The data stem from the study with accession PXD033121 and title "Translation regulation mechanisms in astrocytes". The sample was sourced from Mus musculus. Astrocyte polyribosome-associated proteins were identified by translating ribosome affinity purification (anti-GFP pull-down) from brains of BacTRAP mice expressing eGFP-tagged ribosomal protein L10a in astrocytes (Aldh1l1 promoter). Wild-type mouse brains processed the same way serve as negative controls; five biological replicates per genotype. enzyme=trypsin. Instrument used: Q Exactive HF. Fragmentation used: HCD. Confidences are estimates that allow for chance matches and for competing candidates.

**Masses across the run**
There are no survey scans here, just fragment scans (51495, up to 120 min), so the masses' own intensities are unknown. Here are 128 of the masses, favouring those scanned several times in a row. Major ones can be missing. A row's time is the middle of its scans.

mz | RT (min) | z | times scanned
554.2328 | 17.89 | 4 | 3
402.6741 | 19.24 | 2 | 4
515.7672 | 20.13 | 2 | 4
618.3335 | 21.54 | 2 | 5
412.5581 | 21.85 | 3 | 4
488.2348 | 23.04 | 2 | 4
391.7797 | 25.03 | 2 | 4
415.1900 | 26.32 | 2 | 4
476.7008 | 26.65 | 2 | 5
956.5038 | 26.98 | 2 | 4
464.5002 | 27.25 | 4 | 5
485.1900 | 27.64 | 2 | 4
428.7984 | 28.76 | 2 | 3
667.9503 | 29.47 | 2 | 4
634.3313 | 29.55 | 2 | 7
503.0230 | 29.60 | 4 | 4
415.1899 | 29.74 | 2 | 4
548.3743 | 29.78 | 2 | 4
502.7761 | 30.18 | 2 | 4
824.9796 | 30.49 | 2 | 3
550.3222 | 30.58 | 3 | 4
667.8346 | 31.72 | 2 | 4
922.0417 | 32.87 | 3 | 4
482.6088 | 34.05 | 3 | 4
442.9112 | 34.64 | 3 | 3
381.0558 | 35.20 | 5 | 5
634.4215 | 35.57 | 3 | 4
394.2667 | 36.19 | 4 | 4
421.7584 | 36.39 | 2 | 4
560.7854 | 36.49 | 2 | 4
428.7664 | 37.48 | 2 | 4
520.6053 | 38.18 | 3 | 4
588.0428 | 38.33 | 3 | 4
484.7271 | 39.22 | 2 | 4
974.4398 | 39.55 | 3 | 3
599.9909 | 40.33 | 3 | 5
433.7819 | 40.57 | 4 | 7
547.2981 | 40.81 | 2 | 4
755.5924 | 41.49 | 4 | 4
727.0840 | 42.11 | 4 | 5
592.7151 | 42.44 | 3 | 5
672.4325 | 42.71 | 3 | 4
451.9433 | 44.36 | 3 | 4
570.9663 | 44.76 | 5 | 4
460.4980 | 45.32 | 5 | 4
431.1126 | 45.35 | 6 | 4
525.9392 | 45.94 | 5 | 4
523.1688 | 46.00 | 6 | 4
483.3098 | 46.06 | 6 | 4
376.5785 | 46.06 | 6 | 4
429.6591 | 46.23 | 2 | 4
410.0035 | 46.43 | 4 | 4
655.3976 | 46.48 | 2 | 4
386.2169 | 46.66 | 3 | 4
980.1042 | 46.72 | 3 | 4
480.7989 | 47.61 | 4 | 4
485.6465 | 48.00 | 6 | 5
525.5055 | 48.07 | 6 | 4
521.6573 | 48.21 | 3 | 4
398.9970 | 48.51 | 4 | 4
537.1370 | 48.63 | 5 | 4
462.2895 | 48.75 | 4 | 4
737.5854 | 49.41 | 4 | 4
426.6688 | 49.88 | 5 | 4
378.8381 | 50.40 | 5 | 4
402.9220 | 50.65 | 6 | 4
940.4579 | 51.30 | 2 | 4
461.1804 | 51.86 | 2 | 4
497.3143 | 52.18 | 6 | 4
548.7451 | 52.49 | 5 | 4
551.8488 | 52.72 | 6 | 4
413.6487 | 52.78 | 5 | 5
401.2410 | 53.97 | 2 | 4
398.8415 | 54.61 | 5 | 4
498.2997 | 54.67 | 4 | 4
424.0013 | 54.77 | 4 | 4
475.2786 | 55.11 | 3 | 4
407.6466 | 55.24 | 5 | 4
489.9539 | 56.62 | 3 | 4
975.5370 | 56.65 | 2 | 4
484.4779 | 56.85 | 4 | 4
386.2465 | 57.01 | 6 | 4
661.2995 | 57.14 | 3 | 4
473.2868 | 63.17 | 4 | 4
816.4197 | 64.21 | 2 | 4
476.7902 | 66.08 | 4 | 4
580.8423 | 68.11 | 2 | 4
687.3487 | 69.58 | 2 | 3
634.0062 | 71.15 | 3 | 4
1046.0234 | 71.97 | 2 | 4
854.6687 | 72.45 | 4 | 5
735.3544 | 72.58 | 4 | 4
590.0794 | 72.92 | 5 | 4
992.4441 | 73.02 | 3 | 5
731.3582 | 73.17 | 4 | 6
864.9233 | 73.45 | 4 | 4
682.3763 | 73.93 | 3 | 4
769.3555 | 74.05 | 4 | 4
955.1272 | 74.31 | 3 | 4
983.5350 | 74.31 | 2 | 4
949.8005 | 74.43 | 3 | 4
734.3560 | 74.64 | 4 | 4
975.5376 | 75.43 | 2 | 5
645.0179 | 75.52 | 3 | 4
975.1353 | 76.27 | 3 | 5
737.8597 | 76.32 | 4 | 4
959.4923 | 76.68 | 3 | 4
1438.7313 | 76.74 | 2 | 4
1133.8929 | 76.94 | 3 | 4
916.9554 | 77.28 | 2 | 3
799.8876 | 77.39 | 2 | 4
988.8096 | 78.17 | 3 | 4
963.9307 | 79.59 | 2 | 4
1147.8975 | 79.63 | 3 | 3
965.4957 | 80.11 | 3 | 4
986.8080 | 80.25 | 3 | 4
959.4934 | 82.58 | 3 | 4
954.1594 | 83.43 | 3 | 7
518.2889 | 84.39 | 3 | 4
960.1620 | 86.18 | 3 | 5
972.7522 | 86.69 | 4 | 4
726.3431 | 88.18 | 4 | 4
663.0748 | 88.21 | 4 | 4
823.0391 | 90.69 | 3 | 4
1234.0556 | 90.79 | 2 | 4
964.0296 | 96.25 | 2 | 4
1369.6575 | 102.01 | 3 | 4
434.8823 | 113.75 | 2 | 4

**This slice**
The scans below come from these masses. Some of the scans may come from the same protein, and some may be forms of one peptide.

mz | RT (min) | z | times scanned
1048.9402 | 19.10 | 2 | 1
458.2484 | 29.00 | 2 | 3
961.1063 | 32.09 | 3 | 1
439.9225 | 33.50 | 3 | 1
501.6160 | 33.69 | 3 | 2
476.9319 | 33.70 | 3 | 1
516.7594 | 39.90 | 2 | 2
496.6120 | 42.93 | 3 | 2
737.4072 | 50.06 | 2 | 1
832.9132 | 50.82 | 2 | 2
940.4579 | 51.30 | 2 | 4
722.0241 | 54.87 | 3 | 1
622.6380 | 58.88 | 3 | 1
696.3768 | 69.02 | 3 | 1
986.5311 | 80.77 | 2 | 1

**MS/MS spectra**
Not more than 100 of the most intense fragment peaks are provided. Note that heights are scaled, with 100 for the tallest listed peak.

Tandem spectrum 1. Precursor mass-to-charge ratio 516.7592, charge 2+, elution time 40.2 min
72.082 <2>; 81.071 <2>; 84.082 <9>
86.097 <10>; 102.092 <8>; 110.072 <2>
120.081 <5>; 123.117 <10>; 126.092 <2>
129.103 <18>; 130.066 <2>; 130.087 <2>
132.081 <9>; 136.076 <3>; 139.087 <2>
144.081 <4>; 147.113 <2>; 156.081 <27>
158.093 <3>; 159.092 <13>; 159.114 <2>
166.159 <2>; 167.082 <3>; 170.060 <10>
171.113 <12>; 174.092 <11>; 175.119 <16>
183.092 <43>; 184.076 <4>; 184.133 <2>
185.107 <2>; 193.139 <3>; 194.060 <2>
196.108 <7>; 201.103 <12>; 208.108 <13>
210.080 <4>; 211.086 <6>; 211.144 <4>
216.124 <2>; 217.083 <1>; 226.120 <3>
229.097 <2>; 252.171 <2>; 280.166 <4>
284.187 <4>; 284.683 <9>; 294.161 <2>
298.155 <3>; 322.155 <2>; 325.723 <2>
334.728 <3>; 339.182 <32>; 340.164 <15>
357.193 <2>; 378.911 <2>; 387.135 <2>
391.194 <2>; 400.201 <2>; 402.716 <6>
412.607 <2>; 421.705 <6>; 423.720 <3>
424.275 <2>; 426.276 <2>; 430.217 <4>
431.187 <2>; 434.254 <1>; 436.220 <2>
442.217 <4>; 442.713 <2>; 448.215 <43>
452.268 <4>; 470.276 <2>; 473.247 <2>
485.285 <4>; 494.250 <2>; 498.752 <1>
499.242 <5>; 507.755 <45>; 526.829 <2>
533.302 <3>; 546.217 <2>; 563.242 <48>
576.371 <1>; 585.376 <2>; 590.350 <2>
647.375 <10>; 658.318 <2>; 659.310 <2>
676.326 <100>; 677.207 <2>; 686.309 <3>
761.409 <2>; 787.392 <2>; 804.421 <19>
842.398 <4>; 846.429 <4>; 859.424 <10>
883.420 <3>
Peak identities: {"175.119": "y1 +R", "391.194": "y3 +SE", "448.215": "y4 +G", "563.242": "y5 +D", "676.326": "y6 +I", "804.421": "y7 +K", "402.716": "y7^2+", "229.097": "b1 +(+42.01)-W", "357.193": "b2 +K", "470.276": "b3 +I", "158.093": "y1-NH3", "431.187": "y4-NH3", "546.217": "y5-NH3", "658.318": "y6-H2O", "787.392": "y7-NH3", "339.182": "b2-H2O", "340.164": "b2-NH3", "452.268": "b3-H2O", "201.103": "a1", "507.755": "precursor-H2O^2+", "217.083": "internal SE", "84.082": "imm. K-NH3", "86.097": "imm. L/I", "159.092": "imm. W"}
Proposed peptide: (+42.01)-WKIDGSER - high

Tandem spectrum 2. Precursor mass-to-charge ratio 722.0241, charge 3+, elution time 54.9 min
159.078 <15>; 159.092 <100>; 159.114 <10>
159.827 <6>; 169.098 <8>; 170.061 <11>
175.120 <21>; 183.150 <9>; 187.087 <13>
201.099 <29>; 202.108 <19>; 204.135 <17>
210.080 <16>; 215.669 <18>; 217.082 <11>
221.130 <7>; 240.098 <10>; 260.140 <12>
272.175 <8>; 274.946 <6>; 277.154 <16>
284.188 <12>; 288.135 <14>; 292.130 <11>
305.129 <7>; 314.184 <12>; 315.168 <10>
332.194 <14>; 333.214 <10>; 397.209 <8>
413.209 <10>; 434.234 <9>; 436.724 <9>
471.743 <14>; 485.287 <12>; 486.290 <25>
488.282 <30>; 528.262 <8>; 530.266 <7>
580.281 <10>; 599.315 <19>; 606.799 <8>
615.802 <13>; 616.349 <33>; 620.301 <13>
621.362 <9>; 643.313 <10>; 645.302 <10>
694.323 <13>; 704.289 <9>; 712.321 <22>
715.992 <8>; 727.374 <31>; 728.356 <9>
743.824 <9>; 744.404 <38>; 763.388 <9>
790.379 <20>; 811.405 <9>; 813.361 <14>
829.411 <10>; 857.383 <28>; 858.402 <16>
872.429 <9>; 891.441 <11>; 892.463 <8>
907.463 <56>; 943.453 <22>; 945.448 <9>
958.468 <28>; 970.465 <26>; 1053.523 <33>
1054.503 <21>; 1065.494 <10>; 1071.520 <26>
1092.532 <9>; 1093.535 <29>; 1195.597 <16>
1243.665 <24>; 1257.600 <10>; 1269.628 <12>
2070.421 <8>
Peak identities: {"175.120": "y1 +R", "488.282": "y4 +KQG", "616.349": "y5 +Q", "744.404": "y6 +Q", "907.463": "y7 +Y", "1093.535": "y8 +W", "159.078": "b2 +AS", "580.281": "b6", "694.323": "b7 +N", "857.383": "b8 +Y", "970.465": "b9 +L", "1071.520": "b10 +T", "1257.600": "b11 +W", "599.315": "y5-NH3", "727.374": "y6-NH3", "1053.523": "b10-H2O", "1054.503": "b10-NH3", "620.301": "b11-H2O^2+", "958.468": "b16-NH3^2+", "277.154": "internal YL", "288.135": "internal TW", "292.130": "internal YQ", "159.092": "imm. W"}
Proposed peptide: ASGNIHNYLTWYQQKQGR - high

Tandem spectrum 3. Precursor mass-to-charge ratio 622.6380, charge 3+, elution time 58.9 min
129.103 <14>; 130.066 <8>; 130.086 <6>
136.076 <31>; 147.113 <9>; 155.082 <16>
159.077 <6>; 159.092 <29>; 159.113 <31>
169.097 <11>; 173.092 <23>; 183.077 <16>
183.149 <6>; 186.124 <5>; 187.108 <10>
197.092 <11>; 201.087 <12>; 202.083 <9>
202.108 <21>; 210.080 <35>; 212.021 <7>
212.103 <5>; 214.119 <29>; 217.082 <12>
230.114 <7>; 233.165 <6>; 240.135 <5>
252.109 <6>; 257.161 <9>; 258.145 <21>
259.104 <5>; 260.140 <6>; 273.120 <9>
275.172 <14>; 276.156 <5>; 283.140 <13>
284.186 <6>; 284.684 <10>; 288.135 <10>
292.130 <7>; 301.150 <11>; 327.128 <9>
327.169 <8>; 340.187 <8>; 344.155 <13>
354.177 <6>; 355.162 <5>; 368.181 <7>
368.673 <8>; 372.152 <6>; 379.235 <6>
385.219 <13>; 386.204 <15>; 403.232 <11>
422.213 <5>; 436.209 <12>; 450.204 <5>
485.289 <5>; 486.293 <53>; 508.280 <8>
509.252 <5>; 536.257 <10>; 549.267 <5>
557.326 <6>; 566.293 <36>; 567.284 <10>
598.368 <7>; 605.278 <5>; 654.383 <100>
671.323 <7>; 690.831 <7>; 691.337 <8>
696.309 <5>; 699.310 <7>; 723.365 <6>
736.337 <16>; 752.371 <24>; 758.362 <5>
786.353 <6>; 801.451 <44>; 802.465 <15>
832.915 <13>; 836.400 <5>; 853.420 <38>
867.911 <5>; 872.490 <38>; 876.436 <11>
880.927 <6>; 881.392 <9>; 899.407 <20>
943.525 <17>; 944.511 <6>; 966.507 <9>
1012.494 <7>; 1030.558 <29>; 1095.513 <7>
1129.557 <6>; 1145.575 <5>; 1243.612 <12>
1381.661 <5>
Peak identities: {"147.113": "y1 +K", "275.172": "y2 +Q", "403.232": "y3 +Q", "566.293": "y4 +Y", "752.371": "y5 +W", "853.420": "y6 +T", "966.507": "y7 +L", "1129.557": "y8 +Y", "1243.612": "y9 +N", "690.831": "y10^2+ +H", "832.915": "y13^2+ +GNI", "876.436": "y14^2+ +S", "202.083": "b2 +(+43.01)-AS", "259.104": "b3 +G", "129.103": "y1-H2O", "130.086": "y1-NH3", "257.161": "y2-H2O", "258.145": "y2-NH3", "385.219": "y3-H2O", "386.204": "y3-NH3", "549.267": "y4-NH3", "368.181": "y5-NH3^2+", "836.400": "y6-NH3", "867.911": "y14-NH3^2+", "605.278": "b6-H2O", "422.213": "internal GNIH", "136.076": "imm. Y", "159.092": "imm. W", "691.337": "y10^2+ 13C"}
Proposed peptide: (+43.01)-ASGNIHNYLTWYQQK - high

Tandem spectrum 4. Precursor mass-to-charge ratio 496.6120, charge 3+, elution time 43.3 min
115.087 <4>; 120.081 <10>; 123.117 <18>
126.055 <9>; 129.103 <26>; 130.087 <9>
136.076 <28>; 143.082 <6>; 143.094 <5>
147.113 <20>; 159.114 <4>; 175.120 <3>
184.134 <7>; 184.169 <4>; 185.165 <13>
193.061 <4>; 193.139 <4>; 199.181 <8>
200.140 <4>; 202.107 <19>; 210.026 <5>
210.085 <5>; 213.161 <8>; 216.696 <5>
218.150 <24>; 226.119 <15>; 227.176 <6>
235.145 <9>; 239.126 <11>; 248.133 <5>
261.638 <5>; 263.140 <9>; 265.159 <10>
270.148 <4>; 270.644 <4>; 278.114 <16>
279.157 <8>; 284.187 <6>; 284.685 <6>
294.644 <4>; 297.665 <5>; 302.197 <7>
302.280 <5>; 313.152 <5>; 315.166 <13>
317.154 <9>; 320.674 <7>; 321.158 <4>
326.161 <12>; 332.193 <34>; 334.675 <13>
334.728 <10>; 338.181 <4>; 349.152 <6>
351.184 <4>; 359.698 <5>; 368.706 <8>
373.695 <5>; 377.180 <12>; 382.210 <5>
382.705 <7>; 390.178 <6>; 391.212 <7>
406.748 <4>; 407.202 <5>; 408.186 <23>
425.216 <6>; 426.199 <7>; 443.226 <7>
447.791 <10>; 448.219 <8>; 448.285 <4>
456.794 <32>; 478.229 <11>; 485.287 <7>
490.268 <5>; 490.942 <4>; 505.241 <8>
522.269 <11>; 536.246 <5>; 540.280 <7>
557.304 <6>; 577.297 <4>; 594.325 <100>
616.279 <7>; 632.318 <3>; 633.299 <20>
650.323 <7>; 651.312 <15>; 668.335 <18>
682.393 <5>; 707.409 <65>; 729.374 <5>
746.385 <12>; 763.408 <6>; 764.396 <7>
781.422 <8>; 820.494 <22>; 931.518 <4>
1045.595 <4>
Peak identities: {"147.113": "y1 +K", "218.150": "y2 +A", "332.193": "y3 +N", "248.133": "y4^2+ +Y", "594.325": "y5 +V", "297.665": "y5^2+", "707.409": "y6 +L", "820.494": "y7 +L", "1045.595": "y9 +PQ", "443.226": "b4", "540.280": "b5 +P", "270.644": "b5^2+", "668.335": "b6 +Q", "334.675": "b6^2+", "781.422": "b7 +L", "391.212": "b7^2+", "129.103": "y1-H2O", "130.087": "y1-NH3", "200.140": "y2-H2O", "315.166": "y3-NH3", "478.229": "y4-NH3", "577.297": "y5-NH3", "931.518": "y8-NH3", "210.085": "b2-H2O", "338.181": "b3-H2O", "425.216": "b4-H2O", "426.199": "b4-NH3", "522.269": "b5-H2O", "261.638": "b5-H2O^2+", "650.323": "b6-H2O", "651.312": "b6-NH3", "326.161": "b6-NH3^2+", "763.408": "b7-H2O", "764.396": "b7-NH3", "382.210": "b7-H2O^2+", "382.705": "b7-NH3^2+", "143.082": "a1", "490.942": "precursor-NH3^3+", "185.165": "internal LV-CO", "199.181": "internal LL-CO", "213.161": "internal LV", "226.119": "internal PQ", "227.176": "internal LL", "235.145": "internal VY-CO", "263.140": "internal VY", "278.114": "internal YN", "313.152": "internal SPQ", "349.152": "internal YNA", "377.180": "internal VYN", "448.219": "internal VYNA", "490.268": "internal LVYN", "136.076": "imm. Y"}
Proposed peptide: (+42.01)-QGKSPQLLVYNAK - high

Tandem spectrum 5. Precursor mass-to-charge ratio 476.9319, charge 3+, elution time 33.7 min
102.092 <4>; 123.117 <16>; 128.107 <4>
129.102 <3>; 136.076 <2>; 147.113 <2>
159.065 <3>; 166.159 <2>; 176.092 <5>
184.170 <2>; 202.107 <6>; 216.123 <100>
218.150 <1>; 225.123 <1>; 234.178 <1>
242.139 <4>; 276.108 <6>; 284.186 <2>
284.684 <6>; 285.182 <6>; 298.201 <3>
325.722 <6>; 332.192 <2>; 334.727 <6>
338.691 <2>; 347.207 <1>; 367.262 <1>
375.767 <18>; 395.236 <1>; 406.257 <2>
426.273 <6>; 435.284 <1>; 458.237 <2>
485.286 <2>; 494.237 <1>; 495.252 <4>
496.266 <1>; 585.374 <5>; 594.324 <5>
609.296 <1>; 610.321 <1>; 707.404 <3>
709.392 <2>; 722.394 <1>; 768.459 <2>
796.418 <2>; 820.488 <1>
Compared with scan 4, the neutral mass is about 59.04 Da lighter. Recurring here: scan 4's y1, y2, y3, y5, y6 and y7. Shifted by that mass: that scan's b6 to 609.296, b7 to 722.394.
Peak identities: {"147.113": "y1 +K", "218.150": "y2 +A", "332.192": "y3 +N", "495.252": "y4 +Y", "594.324": "y5 +V", "707.404": "y6 +L", "820.488": "y7 +L", "609.296": "b6", "722.394": "b7 +L", "129.102": "y1-H2O", "136.076": "imm. Y"}
Proposed peptide: (-17.03)-QGKSPQLLVYNAK - high

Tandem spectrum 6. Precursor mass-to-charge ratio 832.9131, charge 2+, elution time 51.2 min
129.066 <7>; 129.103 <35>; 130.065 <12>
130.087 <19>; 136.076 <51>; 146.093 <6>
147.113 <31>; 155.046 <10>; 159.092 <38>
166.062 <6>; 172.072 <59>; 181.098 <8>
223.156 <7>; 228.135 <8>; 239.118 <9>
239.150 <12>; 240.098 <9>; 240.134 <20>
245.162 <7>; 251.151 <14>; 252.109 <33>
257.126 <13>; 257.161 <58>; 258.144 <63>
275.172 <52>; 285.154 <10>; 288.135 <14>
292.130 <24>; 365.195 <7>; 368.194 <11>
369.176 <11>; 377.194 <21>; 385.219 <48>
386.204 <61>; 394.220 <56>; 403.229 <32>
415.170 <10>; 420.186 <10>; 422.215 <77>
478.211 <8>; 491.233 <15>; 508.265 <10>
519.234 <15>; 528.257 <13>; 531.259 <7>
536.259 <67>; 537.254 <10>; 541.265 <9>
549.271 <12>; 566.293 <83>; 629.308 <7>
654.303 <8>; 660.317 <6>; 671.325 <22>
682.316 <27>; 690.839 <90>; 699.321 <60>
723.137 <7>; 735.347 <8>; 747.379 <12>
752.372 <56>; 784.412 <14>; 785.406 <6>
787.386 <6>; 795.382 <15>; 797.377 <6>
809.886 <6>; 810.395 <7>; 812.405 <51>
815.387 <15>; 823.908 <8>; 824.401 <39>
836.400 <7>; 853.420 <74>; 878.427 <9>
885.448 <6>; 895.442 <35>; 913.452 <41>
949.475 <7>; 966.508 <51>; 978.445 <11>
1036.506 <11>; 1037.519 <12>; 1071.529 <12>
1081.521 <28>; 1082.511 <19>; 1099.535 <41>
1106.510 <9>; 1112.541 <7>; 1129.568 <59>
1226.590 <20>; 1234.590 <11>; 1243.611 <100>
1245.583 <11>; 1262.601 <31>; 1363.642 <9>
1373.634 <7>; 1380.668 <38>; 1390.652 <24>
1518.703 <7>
Against scan 3, the neutral mass is about 201.08 Da lighter. Recurring here: that scan's y3, y4, y5, y6, y7, y8, y9 and y10^2+.
Peak identities: {"147.113": "y1 +K", "275.172": "y2 +Q", "403.229": "y3 +Q", "566.293": "y4 +Y", "752.372": "y5 +W", "853.420": "y6 +T", "966.508": "y7 +L", "1129.568": "y8 +Y", "1243.611": "y9 +N", "1380.668": "y10 +H", "690.839": "y10^2+", "747.379": "y11^2+ +I", "172.072": "b2 +GN", "285.154": "b3 +I", "422.215": "b4 +H", "536.259": "b5 +N", "699.321": "b6 +Y", "812.405": "b7 +L", "913.452": "b8 +T", "1099.535": "b9 +W", "1262.601": "b10 +Y", "1390.652": "b11 +Q", "1518.703": "b12 +Q", "129.103": "y1-H2O", "130.087": "y1-NH3", "258.144": "y2-NH3", "385.219": "y3-H2O", "386.204": "y3-NH3", "549.271": "y4-NH3", "735.347": "y5-NH3", "836.400": "y6-NH3", "949.475": "y7-NH3", "1112.541": "y8-NH3", "1226.590": "y9-NH3", "1363.642": "y10-NH3", "155.046": "b2-NH3", "519.234": "b5-NH3", "795.382": "b7-NH3", "895.442": "b8-H2O", "1081.521": "b9-H2O", "1082.511": "b9-NH3", "541.265": "b9-H2O^2+", "1373.634": "b11-NH3", "257.161": "a3", "394.220": "a4", "508.265": "a5", "671.325": "a6", "784.412": "a7", "823.908": "precursor-H2O^2+", "824.401": "precursor-NH3^2+", "223.156": "internal IH-CO", "228.135": "internal NI", "251.151": "internal IH", "252.109": "internal HN", "257.126": "internal QQ", "288.135": "internal TW", "292.130": "internal YQ", "365.195": "internal NIH", "415.170": "internal HNY", "420.186": "internal YQQ", "478.211": "internal WYQ", "528.257": "internal IHNY", "136.076": "imm. Y", "159.092": "imm. W"}
Proposed peptide: GNIHNYLTWYQQK - very high

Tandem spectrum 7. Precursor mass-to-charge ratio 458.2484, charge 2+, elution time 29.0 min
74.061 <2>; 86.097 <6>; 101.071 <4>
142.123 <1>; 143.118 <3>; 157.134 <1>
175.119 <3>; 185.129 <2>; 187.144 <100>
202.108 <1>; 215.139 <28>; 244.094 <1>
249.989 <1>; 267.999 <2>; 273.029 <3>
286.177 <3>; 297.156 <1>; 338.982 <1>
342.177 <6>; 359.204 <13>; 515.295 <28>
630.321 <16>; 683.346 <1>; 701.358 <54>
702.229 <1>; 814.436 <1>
Peak identities: {"175.119": "y1 +R", "359.204": "y3 +PS", "515.295": "y5 +GV", "630.321": "y6 +D", "701.358": "y7 +A", "814.436": "y8 +L", "215.139": "b2 +TL", "286.177": "b3 +A", "342.177": "y3-NH3", "683.346": "y7-H2O", "74.061": "a1", "187.144": "a2", "157.134": "internal LA-CO", "185.129": "internal LA", "244.094": "internal ADG", "86.097": "imm. L/I"}
Proposed peptide: TLADGVPSR - very high

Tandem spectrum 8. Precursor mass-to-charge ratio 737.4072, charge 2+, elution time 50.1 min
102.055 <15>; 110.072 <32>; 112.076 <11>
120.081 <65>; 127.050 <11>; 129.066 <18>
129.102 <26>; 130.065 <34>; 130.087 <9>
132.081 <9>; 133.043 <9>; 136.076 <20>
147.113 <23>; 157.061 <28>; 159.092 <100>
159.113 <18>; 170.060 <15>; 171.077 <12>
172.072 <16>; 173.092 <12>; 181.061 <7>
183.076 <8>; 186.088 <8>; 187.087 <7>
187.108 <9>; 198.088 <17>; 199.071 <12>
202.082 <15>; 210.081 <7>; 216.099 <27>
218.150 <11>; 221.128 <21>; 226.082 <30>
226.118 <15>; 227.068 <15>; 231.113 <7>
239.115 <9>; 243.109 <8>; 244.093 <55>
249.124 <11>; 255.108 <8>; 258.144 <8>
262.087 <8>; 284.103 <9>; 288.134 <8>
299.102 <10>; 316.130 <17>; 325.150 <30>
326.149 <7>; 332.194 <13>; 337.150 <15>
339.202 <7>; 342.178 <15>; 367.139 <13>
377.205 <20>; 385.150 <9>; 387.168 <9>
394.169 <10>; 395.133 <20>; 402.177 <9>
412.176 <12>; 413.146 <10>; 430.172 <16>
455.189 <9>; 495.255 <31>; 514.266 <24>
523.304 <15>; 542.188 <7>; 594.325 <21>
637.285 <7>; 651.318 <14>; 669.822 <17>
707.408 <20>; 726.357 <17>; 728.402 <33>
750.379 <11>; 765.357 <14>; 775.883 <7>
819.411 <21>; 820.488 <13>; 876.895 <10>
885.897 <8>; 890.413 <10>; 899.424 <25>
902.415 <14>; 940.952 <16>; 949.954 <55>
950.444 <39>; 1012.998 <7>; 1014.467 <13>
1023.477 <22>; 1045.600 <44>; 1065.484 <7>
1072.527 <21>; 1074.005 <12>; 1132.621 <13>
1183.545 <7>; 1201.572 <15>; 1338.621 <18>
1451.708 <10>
Compared with scan 4, the neutral mass is about 14.01 Da lighter. Recurring here: scan 4's y1, y2, y3, y5, y6, y7 and y9.
Peak identities: {"147.113": "y1 +K", "218.150": "y2 +A", "332.194": "y3 +N", "495.255": "y4 +Y", "594.325": "y5 +V", "707.408": "y6 +L", "820.488": "y7 +L", "1045.600": "y9 +PQ", "523.304": "y9^2+", "1132.621": "y10 +S", "186.088": "b2 +QG", "342.178": "b3 +K(+27.99)", "129.102": "y1-H2O", "130.087": "y1-NH3", "325.150": "b3-NH3", "750.379": "b7-NH3", "728.402": "precursor-H2O^2+", "339.202": "internal PQL", "136.076": "imm. Y"}
Proposed peptide: QGK(+27.99)SPQLLVYNAK - high

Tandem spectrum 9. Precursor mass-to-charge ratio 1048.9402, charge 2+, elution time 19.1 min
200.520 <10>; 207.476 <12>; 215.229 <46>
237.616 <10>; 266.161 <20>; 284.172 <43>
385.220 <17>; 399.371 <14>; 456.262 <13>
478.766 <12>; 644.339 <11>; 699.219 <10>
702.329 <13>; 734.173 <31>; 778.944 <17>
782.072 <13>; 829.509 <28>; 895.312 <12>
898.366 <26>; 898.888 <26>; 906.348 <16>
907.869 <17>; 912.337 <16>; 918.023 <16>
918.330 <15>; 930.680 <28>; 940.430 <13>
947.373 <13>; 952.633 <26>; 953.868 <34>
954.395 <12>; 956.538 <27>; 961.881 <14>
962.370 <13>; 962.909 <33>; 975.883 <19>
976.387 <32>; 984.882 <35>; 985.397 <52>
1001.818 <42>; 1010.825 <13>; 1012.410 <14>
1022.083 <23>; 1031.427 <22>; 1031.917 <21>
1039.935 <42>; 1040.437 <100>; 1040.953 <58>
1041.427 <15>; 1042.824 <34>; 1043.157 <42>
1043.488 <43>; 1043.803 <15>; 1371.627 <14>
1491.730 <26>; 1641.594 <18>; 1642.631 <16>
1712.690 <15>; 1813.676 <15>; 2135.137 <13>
Peak identities: {"284.172": "y2 +HK", "385.220": "y3 +T", "456.262": "y4 +A", "1031.427": "b8", "1641.594": "b12", "1712.690": "b13 +A", "1813.676": "b14 +T", "975.883": "b15^2+ +H", "266.161": "y2-H2O", "898.366": "b14-H2O^2+", "1039.935": "precursor-H2O^2+", "1040.437": "precursor-NH3^2+", "976.387": "b15^2+ 13C"}
Proposed peptide: DEYERHNSYTC(+57.02)E(+57.02)ATHK - very low or D(+57.02)EYERHNSYTC(+57.02)EATHK - very low
The doubt is over which residue is modified.

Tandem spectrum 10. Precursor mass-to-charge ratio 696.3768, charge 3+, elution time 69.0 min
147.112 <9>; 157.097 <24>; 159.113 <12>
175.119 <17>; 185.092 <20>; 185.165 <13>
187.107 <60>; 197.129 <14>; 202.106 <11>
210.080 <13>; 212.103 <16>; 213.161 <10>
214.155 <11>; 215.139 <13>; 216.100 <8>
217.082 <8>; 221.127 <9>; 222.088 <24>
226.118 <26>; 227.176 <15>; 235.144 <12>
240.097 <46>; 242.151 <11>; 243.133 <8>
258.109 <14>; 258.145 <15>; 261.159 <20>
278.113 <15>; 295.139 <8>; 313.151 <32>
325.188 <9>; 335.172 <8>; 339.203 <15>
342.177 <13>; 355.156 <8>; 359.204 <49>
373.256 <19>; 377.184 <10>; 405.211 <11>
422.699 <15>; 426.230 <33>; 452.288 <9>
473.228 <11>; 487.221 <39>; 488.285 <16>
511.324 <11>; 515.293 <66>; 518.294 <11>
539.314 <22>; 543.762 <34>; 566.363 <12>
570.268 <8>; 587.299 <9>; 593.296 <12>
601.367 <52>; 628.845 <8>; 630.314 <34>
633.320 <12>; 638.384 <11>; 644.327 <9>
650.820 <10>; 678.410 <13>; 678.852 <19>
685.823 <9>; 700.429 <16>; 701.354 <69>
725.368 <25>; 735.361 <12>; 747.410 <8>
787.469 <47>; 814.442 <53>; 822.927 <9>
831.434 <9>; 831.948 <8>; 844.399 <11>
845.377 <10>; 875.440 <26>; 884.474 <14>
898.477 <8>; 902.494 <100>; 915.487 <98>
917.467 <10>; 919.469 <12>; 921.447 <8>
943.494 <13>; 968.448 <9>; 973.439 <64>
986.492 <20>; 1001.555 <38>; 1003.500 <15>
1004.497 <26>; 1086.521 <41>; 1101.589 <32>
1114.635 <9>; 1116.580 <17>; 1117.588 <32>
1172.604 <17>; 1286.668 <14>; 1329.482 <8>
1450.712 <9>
Relative to scan 7, this peptide measures about 1171.63 Da heavier. Shared peaks include scan 7's y1, y3, y5, y6, y7 and y8.
Peak identities: {"175.119": "y1 +R", "359.204": "y3 +PS", "515.293": "y5 +GV", "630.314": "y6 +D", "701.354": "y7 +A", "814.442": "y8 +L", "1101.589": "y10 +K(+58.01)T", "1172.604": "y11 +A", "1286.668": "y12 +N", "725.368": "y13^2+ +Y", "831.434": "y15^2+ +LV", "185.092": "b2 +SP", "313.151": "b3 +Q", "426.230": "b4 +L", "539.314": "b5 +L", "638.384": "b6 +V", "915.487": "b8 +YN", "342.177": "y3-NH3", "221.127": "y4-NH3^2+", "822.927": "y15-NH3^2+", "943.494": "y17-NH3^2+", "295.139": "b3-H2O", "898.477": "b8-NH3", "157.097": "a2", "511.324": "a5", "339.203": "internal PQL", "377.184": "internal VYN", "452.288": "internal PQLL"}
Proposed peptide: SPQLLVYNAK(+58.01)TLADGVPSR - moderate

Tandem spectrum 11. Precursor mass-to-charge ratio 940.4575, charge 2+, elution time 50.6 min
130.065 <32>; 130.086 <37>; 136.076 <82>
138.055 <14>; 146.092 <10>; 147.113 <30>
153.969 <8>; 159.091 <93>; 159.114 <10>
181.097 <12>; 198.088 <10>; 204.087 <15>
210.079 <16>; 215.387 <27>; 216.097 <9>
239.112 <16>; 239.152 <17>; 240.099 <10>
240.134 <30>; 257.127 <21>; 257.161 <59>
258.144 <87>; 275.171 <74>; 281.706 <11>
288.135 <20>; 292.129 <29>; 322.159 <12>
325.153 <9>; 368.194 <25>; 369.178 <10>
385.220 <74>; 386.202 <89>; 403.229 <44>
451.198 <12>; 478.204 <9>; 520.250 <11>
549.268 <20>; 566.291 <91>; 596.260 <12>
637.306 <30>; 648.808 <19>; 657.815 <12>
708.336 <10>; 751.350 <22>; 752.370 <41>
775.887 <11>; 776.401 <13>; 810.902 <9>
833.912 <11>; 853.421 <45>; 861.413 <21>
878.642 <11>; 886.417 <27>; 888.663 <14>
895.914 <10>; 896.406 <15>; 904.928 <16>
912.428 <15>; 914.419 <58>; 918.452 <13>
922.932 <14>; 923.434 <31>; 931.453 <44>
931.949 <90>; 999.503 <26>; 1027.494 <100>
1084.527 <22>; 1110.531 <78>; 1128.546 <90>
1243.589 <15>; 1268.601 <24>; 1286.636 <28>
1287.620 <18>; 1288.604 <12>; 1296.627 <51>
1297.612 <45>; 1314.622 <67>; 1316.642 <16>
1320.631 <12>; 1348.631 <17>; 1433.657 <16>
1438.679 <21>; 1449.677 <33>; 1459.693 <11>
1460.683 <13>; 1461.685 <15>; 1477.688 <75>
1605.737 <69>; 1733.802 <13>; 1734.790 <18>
Peak identities: nothing assigned
Proposed peptide: no peptide assigned

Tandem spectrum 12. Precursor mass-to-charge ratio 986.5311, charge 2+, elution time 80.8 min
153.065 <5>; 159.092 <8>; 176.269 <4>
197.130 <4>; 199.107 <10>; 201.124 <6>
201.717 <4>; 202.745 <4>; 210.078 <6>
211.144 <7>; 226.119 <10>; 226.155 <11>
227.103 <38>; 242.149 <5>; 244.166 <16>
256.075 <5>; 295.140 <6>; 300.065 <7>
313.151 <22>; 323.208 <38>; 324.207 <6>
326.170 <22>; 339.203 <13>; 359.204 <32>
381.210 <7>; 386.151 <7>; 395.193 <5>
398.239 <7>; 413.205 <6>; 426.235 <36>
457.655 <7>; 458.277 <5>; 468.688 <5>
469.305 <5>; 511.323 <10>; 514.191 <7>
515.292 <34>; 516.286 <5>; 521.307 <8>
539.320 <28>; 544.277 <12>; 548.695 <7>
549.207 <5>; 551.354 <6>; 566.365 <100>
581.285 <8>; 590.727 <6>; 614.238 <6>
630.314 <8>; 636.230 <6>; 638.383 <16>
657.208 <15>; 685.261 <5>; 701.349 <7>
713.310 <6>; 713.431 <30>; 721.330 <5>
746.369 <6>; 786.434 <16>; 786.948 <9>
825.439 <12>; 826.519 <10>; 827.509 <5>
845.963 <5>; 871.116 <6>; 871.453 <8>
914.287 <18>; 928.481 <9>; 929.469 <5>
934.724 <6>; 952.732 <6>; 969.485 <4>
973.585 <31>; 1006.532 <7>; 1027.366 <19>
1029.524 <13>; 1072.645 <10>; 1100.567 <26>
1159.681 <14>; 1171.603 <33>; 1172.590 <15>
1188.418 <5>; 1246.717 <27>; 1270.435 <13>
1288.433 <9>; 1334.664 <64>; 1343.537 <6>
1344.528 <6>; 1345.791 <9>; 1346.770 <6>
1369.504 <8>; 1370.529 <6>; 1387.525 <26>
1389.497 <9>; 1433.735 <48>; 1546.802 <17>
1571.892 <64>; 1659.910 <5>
Peak identities: {"359.204": "y3 +PSR", "458.277": "y4 +V", "515.292": "y5 +G", "630.314": "y6 +D", "701.349": "y7 +A", "928.481": "y9 +NL", "1029.524": "y10 +T", "1100.567": "y11 +A", "1171.603": "y12 +A", "1334.664": "y13 +Y", "1433.735": "y14 +V", "1546.802": "y15 +L", "1659.910": "y16 +L", "313.151": "b3 +SPQ", "426.235": "b4 +L", "539.320": "b5 +L", "638.383": "b6 +V", "295.140": "b3-H2O", "521.307": "b5-H2O", "398.239": "a4", "511.323": "a5", "339.203": "internal PQL", "551.354": "internal PQLLV"}
Proposed peptide: SPQLLVYAATNLADGVPSR - very high

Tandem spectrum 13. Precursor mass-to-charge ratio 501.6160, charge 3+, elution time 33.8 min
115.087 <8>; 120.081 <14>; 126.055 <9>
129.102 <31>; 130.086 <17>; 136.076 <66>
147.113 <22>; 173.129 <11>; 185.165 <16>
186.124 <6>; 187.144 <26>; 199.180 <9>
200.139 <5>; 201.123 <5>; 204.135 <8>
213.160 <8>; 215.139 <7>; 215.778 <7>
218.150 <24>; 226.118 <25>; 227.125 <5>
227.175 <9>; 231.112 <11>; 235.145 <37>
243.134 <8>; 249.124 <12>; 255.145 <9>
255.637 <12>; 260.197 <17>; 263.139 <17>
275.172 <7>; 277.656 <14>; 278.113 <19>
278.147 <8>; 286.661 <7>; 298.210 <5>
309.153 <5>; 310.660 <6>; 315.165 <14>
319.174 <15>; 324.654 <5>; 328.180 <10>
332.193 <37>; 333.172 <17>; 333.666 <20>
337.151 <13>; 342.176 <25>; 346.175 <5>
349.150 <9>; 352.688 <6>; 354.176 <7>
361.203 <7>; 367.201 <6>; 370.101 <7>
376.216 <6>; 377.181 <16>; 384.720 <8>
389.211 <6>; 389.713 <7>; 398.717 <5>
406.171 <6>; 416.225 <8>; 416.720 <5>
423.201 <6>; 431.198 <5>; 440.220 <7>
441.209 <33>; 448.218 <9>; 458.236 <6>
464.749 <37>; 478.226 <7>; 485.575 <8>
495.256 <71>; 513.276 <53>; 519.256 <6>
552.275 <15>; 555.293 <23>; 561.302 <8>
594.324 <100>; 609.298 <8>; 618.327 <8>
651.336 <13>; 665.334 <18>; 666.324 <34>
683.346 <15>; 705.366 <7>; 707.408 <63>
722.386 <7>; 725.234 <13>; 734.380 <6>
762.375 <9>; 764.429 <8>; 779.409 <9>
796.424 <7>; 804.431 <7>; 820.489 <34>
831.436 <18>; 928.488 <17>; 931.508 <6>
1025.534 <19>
Peak identities: {"147.113": "y1 +K", "218.150": "y2 +A", "332.193": "y3 +N", "495.256": "y4 +Y", "594.324": "y5 +V", "707.408": "y6 +L", "820.489": "y7 +L", "458.236": "b4", "555.293": "b5 +P", "278.147": "b5^2+", "683.346": "b6 +Q", "342.176": "b6^2+", "796.424": "b7 +L", "398.717": "b7^2+", "129.102": "y1-H2O", "130.086": "y1-NH3", "200.139": "y2-H2O", "201.123": "y2-NH3", "315.165": "y3-NH3", "478.226": "y4-NH3", "354.176": "b3-NH3", "440.220": "b4-H2O", "441.209": "b4-NH3", "665.334": "b6-H2O", "666.324": "b6-NH3", "333.172": "b6-H2O^2+", "333.666": "b6-NH3^2+", "779.409": "b7-NH3", "389.713": "b7-H2O^2+", "185.165": "internal LV-CO", "186.124": "internal GK", "199.180": "internal LL-CO", "213.160": "internal LV", "226.118": "internal PQ", "227.175": "internal LL", "235.145": "internal VY-CO", "263.139": "internal VY", "278.113": "internal YN", "349.150": "internal YNA", "377.181": "internal VYN", "448.218": "internal VYNA", "136.076": "imm. Y"}
Proposed peptide: (+57.02)-QGKSPQLLVYNAK - low or QGK(+57.02)SPQLLVYNAK - very low
The doubt is over which residue is modified.

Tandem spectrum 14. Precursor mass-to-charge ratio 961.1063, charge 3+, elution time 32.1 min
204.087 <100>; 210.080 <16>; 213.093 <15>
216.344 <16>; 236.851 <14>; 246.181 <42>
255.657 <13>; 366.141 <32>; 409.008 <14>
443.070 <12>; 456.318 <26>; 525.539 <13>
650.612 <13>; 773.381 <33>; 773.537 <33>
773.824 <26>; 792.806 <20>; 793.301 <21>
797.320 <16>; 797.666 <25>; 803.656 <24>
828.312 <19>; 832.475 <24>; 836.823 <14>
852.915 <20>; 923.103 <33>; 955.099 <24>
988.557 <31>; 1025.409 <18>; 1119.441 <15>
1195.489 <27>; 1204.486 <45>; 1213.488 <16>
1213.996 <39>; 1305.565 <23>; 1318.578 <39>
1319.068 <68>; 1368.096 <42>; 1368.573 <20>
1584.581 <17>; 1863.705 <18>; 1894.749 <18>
Peak identities: {"246.181": "y2 +VK", "456.318": "y4 +PI", "832.475": "y8", "988.557": "y9 +K(+27.99)", "1584.581": "b12", "792.806": "b12^2+", "828.312": "b13^2+ +A", "1025.409": "b16^2+ +THK(+27.99)", "1119.441": "b18^2+ +TS", "1213.488": "b20^2+ +TS", "1318.578": "b22^2+ +PI", "1368.096": "b23^2+ +V", "1204.486": "b20-H2O^2+", "955.099": "precursor-H2O^3+", "793.301": "b12^2+ 13C", "1213.996": "b20^2+ 13C"}
Proposed peptide: DEYERHNSYTC(+57.02)EATHK(+27.99)TSTSPIVK - very low

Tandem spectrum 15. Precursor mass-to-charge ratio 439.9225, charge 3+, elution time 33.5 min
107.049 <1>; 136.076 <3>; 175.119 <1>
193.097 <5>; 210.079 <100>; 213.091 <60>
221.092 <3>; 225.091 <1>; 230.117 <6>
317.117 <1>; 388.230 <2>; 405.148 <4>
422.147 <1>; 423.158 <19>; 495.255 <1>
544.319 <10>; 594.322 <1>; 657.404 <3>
Peak identities: {"495.255": "y4", "594.322": "y5 +V", "136.076": "imm. Y"}
Proposed peptide: GKSPQLLVYNAK - low

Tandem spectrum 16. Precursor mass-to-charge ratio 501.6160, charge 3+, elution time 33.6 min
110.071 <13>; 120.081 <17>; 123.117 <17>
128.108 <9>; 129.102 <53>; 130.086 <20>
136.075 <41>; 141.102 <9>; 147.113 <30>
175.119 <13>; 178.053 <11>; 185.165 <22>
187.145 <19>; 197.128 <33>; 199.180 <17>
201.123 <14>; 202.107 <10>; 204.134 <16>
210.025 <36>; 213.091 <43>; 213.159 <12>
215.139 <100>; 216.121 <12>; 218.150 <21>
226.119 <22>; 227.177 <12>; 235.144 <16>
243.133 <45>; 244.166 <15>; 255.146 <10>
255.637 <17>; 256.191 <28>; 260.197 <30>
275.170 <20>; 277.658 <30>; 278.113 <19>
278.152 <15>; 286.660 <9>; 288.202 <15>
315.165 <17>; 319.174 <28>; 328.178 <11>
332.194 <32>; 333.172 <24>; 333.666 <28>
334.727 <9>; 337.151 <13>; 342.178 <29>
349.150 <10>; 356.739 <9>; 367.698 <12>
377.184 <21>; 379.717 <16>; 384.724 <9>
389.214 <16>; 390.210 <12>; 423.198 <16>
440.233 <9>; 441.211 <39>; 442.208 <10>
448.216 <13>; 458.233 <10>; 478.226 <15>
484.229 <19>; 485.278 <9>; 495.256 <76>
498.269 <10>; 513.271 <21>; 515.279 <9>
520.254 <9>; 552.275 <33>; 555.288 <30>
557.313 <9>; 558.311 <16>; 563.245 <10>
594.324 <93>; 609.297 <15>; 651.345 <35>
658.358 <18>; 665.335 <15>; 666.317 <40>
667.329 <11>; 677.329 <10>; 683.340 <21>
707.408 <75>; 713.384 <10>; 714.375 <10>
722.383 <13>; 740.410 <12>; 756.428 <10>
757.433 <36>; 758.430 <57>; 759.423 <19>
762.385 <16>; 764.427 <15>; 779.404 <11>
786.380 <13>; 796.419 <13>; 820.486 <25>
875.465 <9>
Relative to scan 4, the neutral mass is about 15.01 Da heavier. Recurring here: scan 4's y1, y2, y3, y5, y6 and y7. Shifted by that mass, divided by the ion's charge: that scan's b4 to 458.233, b5 to 555.288, b5^2+ to 278.152, b6 to 683.340, b6^2+ to 342.178.
Peak identities: {"147.113": "y1 +K", "218.150": "y2 +A", "332.194": "y3 +N", "495.256": "y4 +Y", "594.324": "y5 +V", "707.408": "y6 +L", "820.486": "y7 +L", "458.233": "b4", "555.288": "b5 +P", "278.152": "b5^2+", "683.340": "b6 +Q", "342.178": "b6^2+", "796.419": "b7 +L", "129.102": "y1-H2O", "130.086": "y1-NH3", "201.123": "y2-NH3", "315.165": "y3-NH3", "478.226": "y4-NH3", "558.311": "y10-NH3^2+", "440.233": "b4-H2O", "441.211": "b4-NH3", "665.335": "b6-H2O", "666.317": "b6-NH3", "333.172": "b6-H2O^2+", "333.666": "b6-NH3^2+", "779.404": "b7-NH3", "390.210": "b7-NH3^2+", "349.150": "internal YNA", "377.184": "internal VYN", "448.216": "internal VYNA", "136.075": "imm. Y"}
Proposed peptide: (+57.02)-QGKSPQLLVYNAK - low or QGK(+57.02)SPQLLVYNAK - very low
The doubt is over which residue is modified.

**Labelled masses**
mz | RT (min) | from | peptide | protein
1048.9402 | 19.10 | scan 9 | DEYERHNSYTC(+57.02)E(+57.02)ATHK (only a guess) | Igk, if the peptide is right
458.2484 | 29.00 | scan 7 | TLADGVPSR | Igk
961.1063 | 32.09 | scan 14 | DEYERHNSYTC(+57.02)EATHK(+27.99)TSTSPIVK (only a guess) | Igk, if the peptide is right
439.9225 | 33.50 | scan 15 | GKSPQLLVYNAK (uncertain) | Igk, if the peptide is right
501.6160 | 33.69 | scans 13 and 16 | (+57.02)-QGKSPQLLVYNAK (uncertain) | Igk, if the peptide is right
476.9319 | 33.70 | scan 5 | (-17.03)-QGKSPQLLVYNAK | Igk
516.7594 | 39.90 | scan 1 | (+42.01)-WKIDGSER | Igk
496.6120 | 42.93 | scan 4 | (+42.01)-QGKSPQLLVYNAK | Igk
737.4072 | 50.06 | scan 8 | QGK(+27.99)SPQLLVYNAK | Igk
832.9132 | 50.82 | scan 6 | GNIHNYLTWYQQK | a variant or close relative of Igk
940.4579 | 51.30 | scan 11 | not assigned | -
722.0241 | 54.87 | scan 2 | ASGNIHNYLTWYQQKQGR | a variant or close relative of Igk
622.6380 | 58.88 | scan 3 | (+43.01)-ASGNIHNYLTWYQQK | a variant or close relative of Igk
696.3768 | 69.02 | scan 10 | SPQLLVYNAK(+58.01)TLADGVPSR (uncertain) | Igk, if the peptide is right
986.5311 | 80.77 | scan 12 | SPQLLVYAATNLADGVPSR | a variant or close relative of Igk

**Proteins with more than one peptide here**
- Scans 1, 2, 3, 4, 5, 6, 7, 8 and 12: 7 peptides of Igk protein (Igk, I6L978) or of its close relatives. Scans 9, 10, 13, 14, 15 and 16 may belong here too.